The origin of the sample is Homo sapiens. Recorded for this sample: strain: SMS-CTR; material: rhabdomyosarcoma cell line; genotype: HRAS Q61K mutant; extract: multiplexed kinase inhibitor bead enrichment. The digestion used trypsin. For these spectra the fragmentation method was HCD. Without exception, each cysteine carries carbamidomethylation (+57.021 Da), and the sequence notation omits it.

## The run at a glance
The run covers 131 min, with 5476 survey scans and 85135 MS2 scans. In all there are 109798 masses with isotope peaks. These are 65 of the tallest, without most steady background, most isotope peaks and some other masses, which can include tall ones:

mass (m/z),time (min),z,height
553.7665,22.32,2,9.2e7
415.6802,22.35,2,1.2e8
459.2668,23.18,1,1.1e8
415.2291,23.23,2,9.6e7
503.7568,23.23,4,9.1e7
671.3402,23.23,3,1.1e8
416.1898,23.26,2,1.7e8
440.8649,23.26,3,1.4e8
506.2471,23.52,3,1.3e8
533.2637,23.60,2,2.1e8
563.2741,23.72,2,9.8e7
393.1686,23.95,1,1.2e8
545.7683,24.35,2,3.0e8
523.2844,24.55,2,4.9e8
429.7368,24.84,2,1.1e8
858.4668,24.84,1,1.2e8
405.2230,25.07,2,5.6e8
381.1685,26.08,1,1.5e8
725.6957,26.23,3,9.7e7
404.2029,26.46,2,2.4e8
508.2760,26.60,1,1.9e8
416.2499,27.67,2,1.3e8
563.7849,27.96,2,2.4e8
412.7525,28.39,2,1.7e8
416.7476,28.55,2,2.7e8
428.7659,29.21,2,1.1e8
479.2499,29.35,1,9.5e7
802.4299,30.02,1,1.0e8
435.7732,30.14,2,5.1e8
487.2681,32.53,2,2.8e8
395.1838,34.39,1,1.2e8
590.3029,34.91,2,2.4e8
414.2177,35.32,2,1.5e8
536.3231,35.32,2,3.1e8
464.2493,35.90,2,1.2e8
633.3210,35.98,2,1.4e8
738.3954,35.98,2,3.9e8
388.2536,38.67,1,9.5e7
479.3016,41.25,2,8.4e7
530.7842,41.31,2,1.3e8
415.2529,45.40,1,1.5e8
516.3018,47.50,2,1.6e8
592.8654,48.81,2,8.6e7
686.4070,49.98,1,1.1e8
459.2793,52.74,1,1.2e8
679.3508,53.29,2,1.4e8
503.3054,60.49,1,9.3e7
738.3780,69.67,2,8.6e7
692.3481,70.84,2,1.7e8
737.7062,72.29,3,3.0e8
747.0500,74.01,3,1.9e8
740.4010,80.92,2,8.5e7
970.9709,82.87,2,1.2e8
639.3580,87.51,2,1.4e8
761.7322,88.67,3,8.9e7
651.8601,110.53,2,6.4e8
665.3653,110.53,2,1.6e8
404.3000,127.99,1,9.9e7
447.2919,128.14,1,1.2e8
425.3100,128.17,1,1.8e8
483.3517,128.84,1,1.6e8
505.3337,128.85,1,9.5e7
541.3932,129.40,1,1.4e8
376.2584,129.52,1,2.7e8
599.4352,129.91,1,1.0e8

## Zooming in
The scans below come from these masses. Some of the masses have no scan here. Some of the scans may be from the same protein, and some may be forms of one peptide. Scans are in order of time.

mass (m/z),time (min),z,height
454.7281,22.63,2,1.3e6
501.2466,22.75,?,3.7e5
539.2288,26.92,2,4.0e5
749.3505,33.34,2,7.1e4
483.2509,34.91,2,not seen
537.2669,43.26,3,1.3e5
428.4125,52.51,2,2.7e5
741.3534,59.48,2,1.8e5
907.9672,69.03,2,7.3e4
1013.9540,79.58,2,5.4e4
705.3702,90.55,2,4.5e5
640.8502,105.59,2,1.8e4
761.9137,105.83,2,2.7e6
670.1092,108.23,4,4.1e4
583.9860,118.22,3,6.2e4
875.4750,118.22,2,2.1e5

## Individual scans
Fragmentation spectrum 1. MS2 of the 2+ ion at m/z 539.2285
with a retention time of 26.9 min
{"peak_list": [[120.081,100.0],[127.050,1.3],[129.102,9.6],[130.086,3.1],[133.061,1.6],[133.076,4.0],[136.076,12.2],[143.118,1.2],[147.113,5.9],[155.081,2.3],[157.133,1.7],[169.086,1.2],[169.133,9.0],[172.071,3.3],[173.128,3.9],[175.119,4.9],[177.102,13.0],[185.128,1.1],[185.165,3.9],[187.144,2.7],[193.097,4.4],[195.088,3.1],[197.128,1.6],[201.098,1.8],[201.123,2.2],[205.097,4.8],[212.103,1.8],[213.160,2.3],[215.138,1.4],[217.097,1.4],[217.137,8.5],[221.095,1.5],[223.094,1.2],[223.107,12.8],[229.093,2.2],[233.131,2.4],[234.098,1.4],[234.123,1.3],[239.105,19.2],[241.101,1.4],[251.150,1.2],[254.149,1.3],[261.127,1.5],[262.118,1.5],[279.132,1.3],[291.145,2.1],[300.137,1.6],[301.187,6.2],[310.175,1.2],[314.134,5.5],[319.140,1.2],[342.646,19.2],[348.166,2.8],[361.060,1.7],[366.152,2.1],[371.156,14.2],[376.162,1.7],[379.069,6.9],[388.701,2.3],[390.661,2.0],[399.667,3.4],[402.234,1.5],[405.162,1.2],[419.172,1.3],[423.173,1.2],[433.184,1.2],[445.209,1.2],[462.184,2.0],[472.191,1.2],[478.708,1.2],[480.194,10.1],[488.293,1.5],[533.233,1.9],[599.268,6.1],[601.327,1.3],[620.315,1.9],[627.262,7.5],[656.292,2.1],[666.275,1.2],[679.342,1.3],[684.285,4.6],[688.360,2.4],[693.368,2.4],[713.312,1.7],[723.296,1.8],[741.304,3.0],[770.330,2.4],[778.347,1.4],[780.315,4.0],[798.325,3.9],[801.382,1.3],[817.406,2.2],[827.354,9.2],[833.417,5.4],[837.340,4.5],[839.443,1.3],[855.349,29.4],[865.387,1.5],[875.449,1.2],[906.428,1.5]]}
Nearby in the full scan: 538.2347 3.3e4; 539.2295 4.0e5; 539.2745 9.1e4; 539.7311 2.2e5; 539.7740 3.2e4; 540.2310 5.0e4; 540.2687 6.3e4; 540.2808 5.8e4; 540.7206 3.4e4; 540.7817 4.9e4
Assigned peaks: 120.08 Imm-F, 855.35 b12, 342.65 b9^2, 371.16 b10^2, 223.11 y2, 480.19 b7, 827.35 a12, 627.26 b8, 599.27 a8, 314.13 b8^2, 205.10 y2-H2O, 684.29 b9, 837.34 b12-H2O, 780.32 b11-H2O, 798.33 b11, 399.67 b11^2, 172.07 int. GGG, 195.09 b2, 741.30 b10, 770.33 a11, 229.09 int. GGGG, 366.15 b5, 656.29 a9, 462.18 b7-H2O, 390.66 b11-H2O^2, 723.30 b10-H2O, 713.31 a10, 262.12 y3-H2O, 234.10 b3-H2O, 419.17 b12-H2O^2, 319.14 y4-H2O, 405.16 b6-H2O, 666.28 b9-H2O, 423.17 b6
Suggested sequence: HGGGGGGFGGGGFG
Assignment confidence: secure
From: Keratin, type II cytoskeletal 2 epidermal (KRT2, P35908) (or a close relative), a common contaminant

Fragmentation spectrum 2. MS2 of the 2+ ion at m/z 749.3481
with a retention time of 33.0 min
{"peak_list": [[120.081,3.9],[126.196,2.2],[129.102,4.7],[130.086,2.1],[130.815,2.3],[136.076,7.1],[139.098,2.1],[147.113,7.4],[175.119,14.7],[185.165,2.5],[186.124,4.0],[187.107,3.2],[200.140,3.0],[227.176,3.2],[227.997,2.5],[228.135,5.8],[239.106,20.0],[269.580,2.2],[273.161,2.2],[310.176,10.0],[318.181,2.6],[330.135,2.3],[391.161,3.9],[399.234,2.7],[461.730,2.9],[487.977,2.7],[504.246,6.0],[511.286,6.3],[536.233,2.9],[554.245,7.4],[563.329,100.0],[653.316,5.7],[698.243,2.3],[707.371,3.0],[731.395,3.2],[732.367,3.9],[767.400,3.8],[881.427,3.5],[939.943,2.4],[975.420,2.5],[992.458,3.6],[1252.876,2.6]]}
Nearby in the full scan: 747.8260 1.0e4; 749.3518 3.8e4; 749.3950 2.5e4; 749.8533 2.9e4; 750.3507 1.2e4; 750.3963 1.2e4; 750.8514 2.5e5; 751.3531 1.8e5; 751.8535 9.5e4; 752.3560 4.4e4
Assigned peaks: 310.18 y2, 147.11 y1, 554.25 y4, 136.08 Imm-Y, 228.14 b2, 653.32 y5, 129.10 y1-H2O, 992.46 y8-NH3, 881.43 y7, 200.14 a2, 536.23 y4-H2O, 130.09 y1-NH3
Suggested sequence: LNNM[Oxidation]QDLVEDYK
Assignment confidence: secure
From: Keratin, type II cytoskeletal 2 epidermal (KRT2, P35908) (or a close relative), a common contaminant

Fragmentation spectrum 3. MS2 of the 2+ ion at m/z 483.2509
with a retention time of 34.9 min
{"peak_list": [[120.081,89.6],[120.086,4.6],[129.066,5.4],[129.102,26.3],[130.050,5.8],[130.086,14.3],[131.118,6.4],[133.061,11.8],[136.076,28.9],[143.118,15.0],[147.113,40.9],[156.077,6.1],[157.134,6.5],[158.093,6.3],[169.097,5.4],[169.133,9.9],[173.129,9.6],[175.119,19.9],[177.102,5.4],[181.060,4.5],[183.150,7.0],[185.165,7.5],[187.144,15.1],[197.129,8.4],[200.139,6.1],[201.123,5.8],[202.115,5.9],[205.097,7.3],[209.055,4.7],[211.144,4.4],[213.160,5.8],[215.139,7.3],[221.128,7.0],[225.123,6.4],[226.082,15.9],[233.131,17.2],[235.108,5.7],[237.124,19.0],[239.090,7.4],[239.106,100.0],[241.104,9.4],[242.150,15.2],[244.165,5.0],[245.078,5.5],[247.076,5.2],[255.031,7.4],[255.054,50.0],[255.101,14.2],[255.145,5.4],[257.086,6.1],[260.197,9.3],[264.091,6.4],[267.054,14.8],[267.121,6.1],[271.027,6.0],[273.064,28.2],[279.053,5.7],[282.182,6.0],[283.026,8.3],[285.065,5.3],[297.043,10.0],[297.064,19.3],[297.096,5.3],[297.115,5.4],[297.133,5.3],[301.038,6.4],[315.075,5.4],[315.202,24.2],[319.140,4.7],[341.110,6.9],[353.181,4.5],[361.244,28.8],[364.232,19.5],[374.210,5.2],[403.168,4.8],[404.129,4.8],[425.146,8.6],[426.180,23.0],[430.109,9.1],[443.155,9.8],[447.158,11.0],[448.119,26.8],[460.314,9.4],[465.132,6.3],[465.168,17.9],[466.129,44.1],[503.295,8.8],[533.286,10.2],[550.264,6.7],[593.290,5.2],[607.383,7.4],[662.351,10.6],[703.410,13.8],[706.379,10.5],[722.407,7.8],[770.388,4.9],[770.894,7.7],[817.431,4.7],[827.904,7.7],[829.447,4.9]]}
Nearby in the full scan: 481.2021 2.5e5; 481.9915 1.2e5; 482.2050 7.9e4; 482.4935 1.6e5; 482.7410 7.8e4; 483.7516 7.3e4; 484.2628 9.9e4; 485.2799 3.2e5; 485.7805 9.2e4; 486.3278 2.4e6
Assigned peaks: 120.08 Imm-F, 147.11 y1, 361.24 y3, 129.10 y1-H2O, 226.08 b2-H2O, 130.09 y1-NH3, 460.31 y4, 260.20 y2, 722.41 y6, 607.38 y5, 341.11 b3-H2O
Suggested sequence: ENDFVTLK
Assignment confidence: probable
From: Keratin, type II cytoskeletal 2 epidermal (KRT2, P35908) (or a close relative), a common contaminant

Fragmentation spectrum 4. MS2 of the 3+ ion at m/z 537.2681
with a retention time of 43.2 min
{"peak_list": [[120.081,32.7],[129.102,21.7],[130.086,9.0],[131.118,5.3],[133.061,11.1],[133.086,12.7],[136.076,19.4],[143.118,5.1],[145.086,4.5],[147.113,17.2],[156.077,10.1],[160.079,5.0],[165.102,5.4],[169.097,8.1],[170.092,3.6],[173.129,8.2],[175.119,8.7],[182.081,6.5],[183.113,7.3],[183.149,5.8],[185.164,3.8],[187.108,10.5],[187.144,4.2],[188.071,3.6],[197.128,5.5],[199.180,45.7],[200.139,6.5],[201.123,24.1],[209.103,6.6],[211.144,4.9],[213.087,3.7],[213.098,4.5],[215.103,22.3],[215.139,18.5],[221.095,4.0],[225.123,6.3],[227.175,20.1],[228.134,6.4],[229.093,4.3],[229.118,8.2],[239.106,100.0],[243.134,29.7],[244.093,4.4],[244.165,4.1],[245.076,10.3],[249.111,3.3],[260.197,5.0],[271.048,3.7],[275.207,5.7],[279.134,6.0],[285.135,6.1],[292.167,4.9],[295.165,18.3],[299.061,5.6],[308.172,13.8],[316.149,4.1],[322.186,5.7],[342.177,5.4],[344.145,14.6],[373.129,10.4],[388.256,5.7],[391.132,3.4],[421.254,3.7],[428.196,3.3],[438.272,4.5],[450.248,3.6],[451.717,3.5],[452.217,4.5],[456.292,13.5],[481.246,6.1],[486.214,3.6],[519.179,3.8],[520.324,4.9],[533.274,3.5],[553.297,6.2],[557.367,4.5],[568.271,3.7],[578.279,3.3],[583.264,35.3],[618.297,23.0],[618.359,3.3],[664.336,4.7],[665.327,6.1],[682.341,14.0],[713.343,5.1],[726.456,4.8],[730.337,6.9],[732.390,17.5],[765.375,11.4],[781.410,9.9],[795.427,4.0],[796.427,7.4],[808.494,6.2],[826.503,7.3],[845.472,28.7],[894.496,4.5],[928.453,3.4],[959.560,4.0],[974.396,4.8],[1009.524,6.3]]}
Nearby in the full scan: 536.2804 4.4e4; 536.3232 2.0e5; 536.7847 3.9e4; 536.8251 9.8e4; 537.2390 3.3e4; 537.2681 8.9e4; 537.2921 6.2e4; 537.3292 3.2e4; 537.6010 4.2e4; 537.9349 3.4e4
Assigned peaks: 583.26 b5-H2O, 129.10 y1-H2O, 136.08 Imm-Y, 147.11 y1, 682.34 y5, 781.41 y6, 130.09 y1-NH3, 200.14 a2, 228.13 b2, 1009.52 y8, 553.30 y4, 275.21 y2, 342.18 b3, 664.34 y5-H2O, 894.50 y7, 438.27 y3, 928.45 b8
Suggested sequence: LNNMQDLVEDYKK
Assignment confidence: secure
From: Keratin, type II cytoskeletal 2 epidermal (KRT2, P35908) (or a close relative), a common contaminant

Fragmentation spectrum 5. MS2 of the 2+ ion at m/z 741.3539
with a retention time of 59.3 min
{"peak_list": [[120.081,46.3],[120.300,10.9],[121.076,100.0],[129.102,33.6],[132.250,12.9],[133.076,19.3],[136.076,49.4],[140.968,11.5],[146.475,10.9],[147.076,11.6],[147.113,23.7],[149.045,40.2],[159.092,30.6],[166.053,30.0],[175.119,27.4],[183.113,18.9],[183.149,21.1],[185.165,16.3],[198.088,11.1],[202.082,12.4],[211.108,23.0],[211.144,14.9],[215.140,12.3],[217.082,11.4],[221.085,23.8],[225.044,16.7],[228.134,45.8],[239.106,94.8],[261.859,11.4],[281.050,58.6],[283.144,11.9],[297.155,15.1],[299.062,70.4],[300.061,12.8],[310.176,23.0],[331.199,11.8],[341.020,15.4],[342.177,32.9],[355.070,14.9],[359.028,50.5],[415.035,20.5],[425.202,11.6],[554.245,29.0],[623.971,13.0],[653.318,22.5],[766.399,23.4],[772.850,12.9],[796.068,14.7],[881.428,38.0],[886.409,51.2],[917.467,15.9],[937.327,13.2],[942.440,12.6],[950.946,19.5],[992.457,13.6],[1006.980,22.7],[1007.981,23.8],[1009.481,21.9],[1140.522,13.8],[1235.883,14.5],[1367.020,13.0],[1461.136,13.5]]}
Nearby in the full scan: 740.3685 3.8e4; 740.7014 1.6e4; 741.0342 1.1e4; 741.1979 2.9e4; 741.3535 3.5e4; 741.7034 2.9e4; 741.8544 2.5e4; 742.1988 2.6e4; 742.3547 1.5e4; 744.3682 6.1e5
Against scan 2, this peptide measures about 15.99 Da lighter. Shared peaks include that scan's b2, y1, y2, y4, y5 and y7.
Assigned peaks: 136.08 Imm-Y, 228.13 b2, 881.43 y7, 129.10 y1-H2O, 342.18 b3, 554.25 y4, 147.11 y1, 766.40 y6, 211.11 b2-NH3, 310.18 y2, 653.32 y5, 1009.48 y8, 1140.52 y9, 992.46 y8-NH3, 425.20 y3
Suggested sequence: LNNMQDLVEDYK
Assignment confidence: secure
From: Keratin, type II cytoskeletal 2 epidermal (KRT2, P35908) (or a close relative), a common contaminant

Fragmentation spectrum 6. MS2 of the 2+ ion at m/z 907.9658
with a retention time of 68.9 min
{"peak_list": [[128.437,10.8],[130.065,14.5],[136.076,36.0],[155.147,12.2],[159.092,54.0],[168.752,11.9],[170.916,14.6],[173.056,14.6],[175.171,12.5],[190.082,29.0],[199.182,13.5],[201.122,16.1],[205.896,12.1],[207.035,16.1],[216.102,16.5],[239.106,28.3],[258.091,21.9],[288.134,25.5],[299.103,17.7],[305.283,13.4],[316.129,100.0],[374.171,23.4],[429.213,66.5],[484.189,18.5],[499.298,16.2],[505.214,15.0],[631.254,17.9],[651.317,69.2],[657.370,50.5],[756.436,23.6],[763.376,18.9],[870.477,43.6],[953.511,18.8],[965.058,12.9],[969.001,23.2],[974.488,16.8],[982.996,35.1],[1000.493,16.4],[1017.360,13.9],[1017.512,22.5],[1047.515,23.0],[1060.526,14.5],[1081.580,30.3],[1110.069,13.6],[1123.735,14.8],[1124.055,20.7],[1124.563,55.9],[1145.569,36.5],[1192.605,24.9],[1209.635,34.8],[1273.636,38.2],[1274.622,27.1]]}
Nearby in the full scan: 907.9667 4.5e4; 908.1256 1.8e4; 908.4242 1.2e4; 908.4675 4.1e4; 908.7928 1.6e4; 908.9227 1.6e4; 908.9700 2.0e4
Assigned peaks: 316.13 b2, 429.21 b3, 159.09 Imm-W, 657.37 y6, 870.48 y8, 1273.64 y11, 1145.57 y10, 1209.64 y11-CH4SO, 1081.58 y10-CH4SO, 288.13 a2, 756.44 y7, 1017.51 y9, 953.51 y9-CH4SO, 1000.49 y9-NH3, 499.30 y4
Suggested sequence: WELLQQM[Oxidation]NVGTRPIN
Assignment confidence: secure
From: Keratin, type II cytoskeletal 2 epidermal (KRT2, P35908) (or a close relative), a common contaminant

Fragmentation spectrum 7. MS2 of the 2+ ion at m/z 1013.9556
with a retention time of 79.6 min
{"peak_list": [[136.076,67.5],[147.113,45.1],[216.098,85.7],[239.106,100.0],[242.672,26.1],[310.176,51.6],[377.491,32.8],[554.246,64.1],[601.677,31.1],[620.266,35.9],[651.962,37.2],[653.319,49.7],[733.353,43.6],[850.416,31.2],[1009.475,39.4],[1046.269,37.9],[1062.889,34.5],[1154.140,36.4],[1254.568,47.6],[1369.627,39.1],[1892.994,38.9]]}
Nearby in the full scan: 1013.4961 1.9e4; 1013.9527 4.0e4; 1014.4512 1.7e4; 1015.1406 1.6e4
Against scan 5, the neutral mass is about 545.20 Da heavier. Recurring here: scan 5's y1, y2, y4, y5 and y8.
Assigned peaks: 216.10 b2, 136.08 Imm-Y, 554.25 y4, 310.18 y2, 653.32 y5, 1254.57 y10, 147.11 y1, 1009.48 y8
Suggested sequence: SQNSELNNMQDLVEDYK
Assignment confidence: probable
From: Keratin, type II cytoskeletal 2 epidermal (KRT2, P35908) (or a close relative), a common contaminant

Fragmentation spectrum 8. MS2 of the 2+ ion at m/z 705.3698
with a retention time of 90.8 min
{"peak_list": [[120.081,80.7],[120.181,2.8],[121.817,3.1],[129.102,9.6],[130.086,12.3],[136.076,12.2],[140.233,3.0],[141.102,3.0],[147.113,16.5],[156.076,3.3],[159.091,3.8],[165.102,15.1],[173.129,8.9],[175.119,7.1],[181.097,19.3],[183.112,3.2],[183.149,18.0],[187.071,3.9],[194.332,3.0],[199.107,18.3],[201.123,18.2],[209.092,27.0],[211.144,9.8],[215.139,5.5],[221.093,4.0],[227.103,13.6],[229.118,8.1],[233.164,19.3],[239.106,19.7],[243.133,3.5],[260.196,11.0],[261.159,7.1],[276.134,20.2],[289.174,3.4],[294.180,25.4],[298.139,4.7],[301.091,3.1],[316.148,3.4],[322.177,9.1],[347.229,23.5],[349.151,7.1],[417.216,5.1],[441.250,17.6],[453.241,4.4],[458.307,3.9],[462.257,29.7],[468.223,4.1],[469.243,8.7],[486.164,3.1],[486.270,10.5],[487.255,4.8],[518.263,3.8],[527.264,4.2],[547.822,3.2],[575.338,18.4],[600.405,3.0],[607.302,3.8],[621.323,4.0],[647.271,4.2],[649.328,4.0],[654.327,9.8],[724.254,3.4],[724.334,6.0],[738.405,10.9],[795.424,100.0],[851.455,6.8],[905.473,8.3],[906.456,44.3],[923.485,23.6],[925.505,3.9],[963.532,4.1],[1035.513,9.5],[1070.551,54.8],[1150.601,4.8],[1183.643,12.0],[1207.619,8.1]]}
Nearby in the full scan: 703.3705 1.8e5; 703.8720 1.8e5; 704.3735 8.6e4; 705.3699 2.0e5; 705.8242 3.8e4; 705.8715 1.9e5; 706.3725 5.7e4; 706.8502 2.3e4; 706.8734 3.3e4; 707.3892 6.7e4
Assigned peaks: 795.42 y7, 120.08 Imm-F, 1070.55 y9, 906.46 y8-NH3, 462.26 y4, 209.09 b2-H2O, 923.49 y8, 347.23 y3, 276.13 int. FQ, 233.16 int. IF-CO, 575.34 y5, 199.11 a2, 201.12 int. SL, 183.15 int. PI-CO, 147.11 y1, 227.10 b2, 130.09 y1-NH3, 136.08 Imm-Y, 1183.64 y10, 260.20 y2, 738.41 y6, 486.27 int. PIFQ, 211.14 int. PI, 654.33 b6-H2O, 129.10 y1-H2O, 322.18 b3-H2O, 173.13 int. SL-CO, 469.24 b4-H2O, 905.47 y8-H2O, 229.12 int. ID, 261.16 int. IF, 349.15 int. QGY, 487.26 b4, 298.14 int. IDS-H2O, 453.24 y8-H2O^2, 527.26 y9-NH3^2, 221.09 int. GY, 316.15 int. IDS, 183.11 int. SL-H2O
Suggested sequence: EPIFQGYIDSLK
Assignment confidence: secure
From: Keratin, type II cytoskeletal 2 epidermal (KRT2, P35908) (or a close relative), a common contaminant

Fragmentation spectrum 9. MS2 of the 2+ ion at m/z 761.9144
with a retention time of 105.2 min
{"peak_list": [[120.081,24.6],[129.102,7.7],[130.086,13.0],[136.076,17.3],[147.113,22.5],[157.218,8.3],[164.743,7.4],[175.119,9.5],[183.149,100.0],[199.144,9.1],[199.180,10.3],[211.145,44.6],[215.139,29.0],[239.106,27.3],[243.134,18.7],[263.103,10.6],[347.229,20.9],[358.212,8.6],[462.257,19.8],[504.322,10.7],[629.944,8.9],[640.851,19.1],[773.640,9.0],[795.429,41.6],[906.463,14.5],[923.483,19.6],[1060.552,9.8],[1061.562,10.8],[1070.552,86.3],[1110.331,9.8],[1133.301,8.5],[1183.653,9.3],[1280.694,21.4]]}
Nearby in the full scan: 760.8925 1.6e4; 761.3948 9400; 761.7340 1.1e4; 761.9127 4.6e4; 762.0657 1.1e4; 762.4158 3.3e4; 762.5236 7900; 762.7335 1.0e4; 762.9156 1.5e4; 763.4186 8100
Against scan 8, the neutral mass is about 113.09 Da heavier. The peaks in common include that scan's y1, y3, y4, y7, y8 and y9.
Assigned peaks: 183.15 int. PI-CO, 1070.55 y9, 211.15 int. PI, 795.43 y7, 215.14 a2, 120.08 Imm-F, 147.11 y1, 1280.69 y11, 347.23 y3, 462.26 y4, 923.48 y8, 640.85 y11^2, 243.13 b2, 136.08 Imm-Y, 906.46 y8-NH3, 130.09 y1-NH3, 1061.56 b9, 358.21 int. PIF, 129.10 y1-H2O
Suggested sequence: LEPIFQGYIDSLK
Assignment confidence: secure
From: Keratin, type II cytoskeletal 2 epidermal (KRT2, P35908) (or a close relative), a common contaminant

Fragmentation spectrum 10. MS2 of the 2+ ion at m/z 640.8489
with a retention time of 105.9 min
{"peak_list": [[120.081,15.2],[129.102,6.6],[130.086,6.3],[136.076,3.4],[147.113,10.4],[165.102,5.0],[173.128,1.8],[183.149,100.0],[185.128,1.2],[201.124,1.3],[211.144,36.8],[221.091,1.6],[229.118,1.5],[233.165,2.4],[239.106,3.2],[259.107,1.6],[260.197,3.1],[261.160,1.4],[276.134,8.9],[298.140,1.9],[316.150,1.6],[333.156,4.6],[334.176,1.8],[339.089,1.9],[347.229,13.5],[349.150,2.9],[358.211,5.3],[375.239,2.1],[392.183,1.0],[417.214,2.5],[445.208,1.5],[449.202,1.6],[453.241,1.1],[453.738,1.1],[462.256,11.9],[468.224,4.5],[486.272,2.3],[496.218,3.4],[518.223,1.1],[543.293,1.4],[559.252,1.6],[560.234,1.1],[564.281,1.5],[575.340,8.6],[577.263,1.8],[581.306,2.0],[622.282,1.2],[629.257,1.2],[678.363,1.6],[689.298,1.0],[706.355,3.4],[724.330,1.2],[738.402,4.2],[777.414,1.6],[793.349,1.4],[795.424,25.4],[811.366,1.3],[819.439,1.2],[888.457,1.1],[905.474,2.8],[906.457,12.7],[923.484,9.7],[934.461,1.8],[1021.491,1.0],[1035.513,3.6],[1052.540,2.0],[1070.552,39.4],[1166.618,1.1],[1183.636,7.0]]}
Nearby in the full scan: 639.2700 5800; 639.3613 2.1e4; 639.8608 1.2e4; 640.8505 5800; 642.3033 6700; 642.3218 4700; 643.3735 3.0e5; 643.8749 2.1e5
Against scan 8, this peptide measures about 129.04 Da lighter. Recurring here: that scan's y3, y4, y5, y6, y7, y8, y9 and y10. Shifted by that mass: scan 8's b4 to 358.21 (b3 here).
Assigned peaks: 183.15 a2, 1070.55 y9, 211.14 b2, 795.42 y7, 120.08 Imm-F, 347.23 y3, 906.46 y8-NH3, 462.26 y4, 147.11 y1, 923.48 y8, 276.13 int. FQ, 575.34 y5, 1183.64 y10, 129.10 y1-H2O, 130.09 y1-NH3, 358.21 b3, 333.16 int. FQG, 738.40 y6, 136.08 Imm-Y, 496.22 int. FQGY, 706.36 b6, 260.20 y2, 349.15 int. QGY, 905.47 y8-H2O, 233.17 int. IF-CO, 486.27 b4, 1052.54 y9-H2O, 298.14 int. IDS-H2O, 934.46 b8, 173.13 int. SL-CO, 334.18 int. GYI, 221.09 int. GY, 316.15 int. IDS, 678.36 a6, 449.20 int. GYID, 777.41 y7-H2O, 229.12 int. ID, 261.16 int. IF, 543.29 b5, 201.12 int. SL, 819.44 b7, 453.74 y8-H2O^2 iso1, 1166.62 y10-NH3, 453.24 y8-H2O^2, 392.18 int. YID, 1021.49 b9
Suggested sequence: PIFQGYIDSLK
Assignment confidence: secure
From: Keratin, type II cytoskeletal 2 epidermal (KRT2, P35908) (or a close relative), a common contaminant

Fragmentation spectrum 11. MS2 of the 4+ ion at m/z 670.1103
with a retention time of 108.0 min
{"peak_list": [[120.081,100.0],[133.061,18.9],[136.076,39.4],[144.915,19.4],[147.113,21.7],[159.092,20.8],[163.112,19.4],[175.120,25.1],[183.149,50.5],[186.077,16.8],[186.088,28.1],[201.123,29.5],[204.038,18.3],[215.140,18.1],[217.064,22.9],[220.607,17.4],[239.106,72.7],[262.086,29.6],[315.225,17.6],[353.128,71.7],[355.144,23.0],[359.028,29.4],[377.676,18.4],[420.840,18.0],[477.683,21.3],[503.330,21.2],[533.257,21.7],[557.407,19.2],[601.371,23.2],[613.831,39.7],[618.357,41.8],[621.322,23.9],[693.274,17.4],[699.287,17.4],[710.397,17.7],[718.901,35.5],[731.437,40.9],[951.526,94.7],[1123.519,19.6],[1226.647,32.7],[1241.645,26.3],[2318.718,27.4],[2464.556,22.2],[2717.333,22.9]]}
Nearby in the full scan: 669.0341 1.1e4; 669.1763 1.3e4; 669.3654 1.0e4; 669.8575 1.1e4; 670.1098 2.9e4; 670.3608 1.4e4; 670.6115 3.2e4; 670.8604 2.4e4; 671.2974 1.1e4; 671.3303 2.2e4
Assigned peaks: 120.08 Imm-F, 951.53 y8, 618.36 y5, 731.44 y6, 613.83 y10^2, 136.08 Imm-Y, 718.90 y12^2, 1226.65 y10, 262.09 b2, 201.12 int. SL, 186.09 int. QG, 1241.65 b11, 175.12 y1, 621.32 b11^2, 503.33 y4, 710.40 y12-NH3^2
Suggested sequence: M[Oxidation]NVGTRPINLEPIFQGYIDSLKR
Assignment confidence: probable
From: Keratin, type II cytoskeletal 2 epidermal (KRT2, P35908) (or a close relative), a common contaminant

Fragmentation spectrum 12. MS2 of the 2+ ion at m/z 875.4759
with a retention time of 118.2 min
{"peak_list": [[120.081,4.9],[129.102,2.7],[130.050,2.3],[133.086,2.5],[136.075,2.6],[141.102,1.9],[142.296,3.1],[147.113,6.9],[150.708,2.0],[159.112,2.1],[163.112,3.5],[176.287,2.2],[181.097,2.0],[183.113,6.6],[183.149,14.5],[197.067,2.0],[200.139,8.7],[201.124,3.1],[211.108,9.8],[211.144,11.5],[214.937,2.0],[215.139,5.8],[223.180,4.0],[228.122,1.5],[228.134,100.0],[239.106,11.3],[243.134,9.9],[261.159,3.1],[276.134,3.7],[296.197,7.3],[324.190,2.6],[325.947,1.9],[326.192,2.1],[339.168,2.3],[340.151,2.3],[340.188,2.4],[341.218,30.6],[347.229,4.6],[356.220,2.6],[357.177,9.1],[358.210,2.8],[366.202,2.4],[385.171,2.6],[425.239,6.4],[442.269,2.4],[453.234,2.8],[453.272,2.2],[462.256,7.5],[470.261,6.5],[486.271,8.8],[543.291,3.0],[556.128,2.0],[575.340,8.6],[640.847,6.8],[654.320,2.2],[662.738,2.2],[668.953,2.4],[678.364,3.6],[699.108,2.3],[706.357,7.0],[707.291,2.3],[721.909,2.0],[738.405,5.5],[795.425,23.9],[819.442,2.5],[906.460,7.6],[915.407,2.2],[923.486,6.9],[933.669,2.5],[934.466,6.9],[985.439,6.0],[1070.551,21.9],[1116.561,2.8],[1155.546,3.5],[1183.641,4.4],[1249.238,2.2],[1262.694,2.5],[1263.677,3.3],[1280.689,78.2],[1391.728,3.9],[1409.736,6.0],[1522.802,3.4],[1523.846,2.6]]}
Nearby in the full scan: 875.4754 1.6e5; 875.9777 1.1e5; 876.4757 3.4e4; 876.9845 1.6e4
Against scan 9, the neutral mass is about 227.12 Da heavier. Shared peaks include scan 9's y1, y3, y4, y7, y8, y9, y11 and y11^2. Shifted by that mass: scan 9's b2 to 470.26 (b4 here).
Assigned peaks: 228.13 b2, 1280.69 y11, 341.22 b3, 795.43 y7, 1070.55 y9, 183.15 int. PI-CO, 211.14 int. PI, 243.13 int. LE, 211.11 b2-NH3, 357.18 int. NLE, 486.27 int. PIFQ, 200.14 a2, 575.34 y5, 906.46 y8-NH3, 462.26 y4, 706.36 int. PIFQGY, 147.11 y1, 923.49 y8, 640.85 y11^2, 183.11 int. SL-H2O, 470.26 b4, 1409.74 y12, 215.14 int. LE-CO, 738.41 y6, 120.08 Imm-F, 347.23 y3, 1183.64 y10, 1391.73 y12-H2O, 276.13 int. FQ, 261.16 int. IF, 201.12 int. SL, 543.29 int. PIFQG, 358.21 int. PIF, 453.23 b4-NH3, 129.10 y1-H2O, 136.08 Imm-Y, 324.19 b3-NH3, 340.19 int. LEP, 442.27 a4, 339.17 int. NLE-H2O, 453.27 int. LEPI
Suggested sequence: INLEPIFQGYIDSLK
Assignment confidence: secure
From: Keratin, type II cytoskeletal 2 epidermal (KRT2, P35908) (or a close relative), a common contaminant

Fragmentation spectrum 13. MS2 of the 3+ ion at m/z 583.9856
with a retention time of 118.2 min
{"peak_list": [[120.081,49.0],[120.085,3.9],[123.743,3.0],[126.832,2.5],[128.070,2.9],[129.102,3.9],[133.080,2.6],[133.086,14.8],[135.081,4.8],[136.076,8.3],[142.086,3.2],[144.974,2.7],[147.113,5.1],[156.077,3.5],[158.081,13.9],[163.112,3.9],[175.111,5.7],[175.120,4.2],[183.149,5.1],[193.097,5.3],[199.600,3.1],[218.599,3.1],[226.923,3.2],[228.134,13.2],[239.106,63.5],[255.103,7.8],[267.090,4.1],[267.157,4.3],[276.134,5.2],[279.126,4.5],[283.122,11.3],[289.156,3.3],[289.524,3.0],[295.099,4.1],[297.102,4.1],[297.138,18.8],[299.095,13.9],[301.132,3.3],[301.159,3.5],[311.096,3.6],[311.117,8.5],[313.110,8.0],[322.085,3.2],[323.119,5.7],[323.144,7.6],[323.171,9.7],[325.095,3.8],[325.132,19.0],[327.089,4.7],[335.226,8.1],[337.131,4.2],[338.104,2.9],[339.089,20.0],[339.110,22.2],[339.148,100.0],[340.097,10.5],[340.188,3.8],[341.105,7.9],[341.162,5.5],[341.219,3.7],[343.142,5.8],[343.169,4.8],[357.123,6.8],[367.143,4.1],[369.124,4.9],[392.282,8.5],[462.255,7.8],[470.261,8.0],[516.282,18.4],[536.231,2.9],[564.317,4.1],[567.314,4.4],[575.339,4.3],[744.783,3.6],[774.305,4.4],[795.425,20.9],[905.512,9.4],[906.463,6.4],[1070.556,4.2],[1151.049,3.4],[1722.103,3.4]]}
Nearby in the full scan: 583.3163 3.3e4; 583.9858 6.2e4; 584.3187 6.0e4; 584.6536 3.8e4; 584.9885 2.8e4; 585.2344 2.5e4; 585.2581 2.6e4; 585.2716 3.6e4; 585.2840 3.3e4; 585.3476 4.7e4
Same neutral mass as scan 12, at another charge and at about the same time. Recurring here: that scan's b2, b3, b4, y1, y4, y5, y7 and y9.
Assigned peaks: 120.08 Imm-F, 795.43 y7, 228.13 b2, 136.08 Imm-Y, 470.26 b4, 462.26 y4, 906.46 y8-NH3, 147.11 y1, 567.31 b5, 575.34 y5, 1070.56 y9, 129.10 y1-H2O, 341.22 b3
Suggested sequence: INLEPIFQGYIDSLK
Assignment confidence: secure
From: Keratin, type II cytoskeletal 2 epidermal (KRT2, P35908) (or a close relative), a common contaminant

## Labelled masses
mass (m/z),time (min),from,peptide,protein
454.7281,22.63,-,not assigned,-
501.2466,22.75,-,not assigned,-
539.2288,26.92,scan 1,HGGGGGGFGGGGFG,"KRT2 (or a close relative), a contaminant"
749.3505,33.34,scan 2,LNNM[Oxidation]QDLVEDYK,"KRT2 (or a close relative), a contaminant"
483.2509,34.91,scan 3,ENDFVTLK,"KRT2 (or a close relative), a contaminant"
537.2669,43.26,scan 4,LNNMQDLVEDYKK,"KRT2 (or a close relative), a contaminant"
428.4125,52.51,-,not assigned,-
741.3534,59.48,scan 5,LNNMQDLVEDYK,"KRT2 (or a close relative), a contaminant"
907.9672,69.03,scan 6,WELLQQM[Oxidation]NVGTRPIN,"KRT2 (or a close relative), a contaminant"
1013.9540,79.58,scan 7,SQNSELNNMQDLVEDYK,"KRT2 (or a close relative), a contaminant"
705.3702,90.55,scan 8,EPIFQGYIDSLK,"KRT2 (or a close relative), a contaminant"
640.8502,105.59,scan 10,PIFQGYIDSLK,"KRT2 (or a close relative), a contaminant"
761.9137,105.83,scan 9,LEPIFQGYIDSLK,"KRT2 (or a close relative), a contaminant"
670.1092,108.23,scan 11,M[Oxidation]NVGTRPINLEPIFQGYIDSLKR,"KRT2 (or a close relative), a contaminant"
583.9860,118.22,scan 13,INLEPIFQGYIDSLK,"KRT2 (or a close relative), a contaminant"
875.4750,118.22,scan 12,INLEPIFQGYIDSLK,"KRT2 (or a close relative), a contaminant"

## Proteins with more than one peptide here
- Scans 1, 2, 3, 4, 5, 6, 7, 8, 9, 10, 11, 12 and 13: 11 peptides of Keratin, type II cytoskeletal 2 epidermal (KRT2, P35908), a common contaminant. These scans cover residues 46-59, 210-238, 249-266 and 279-286 of its 639 residues.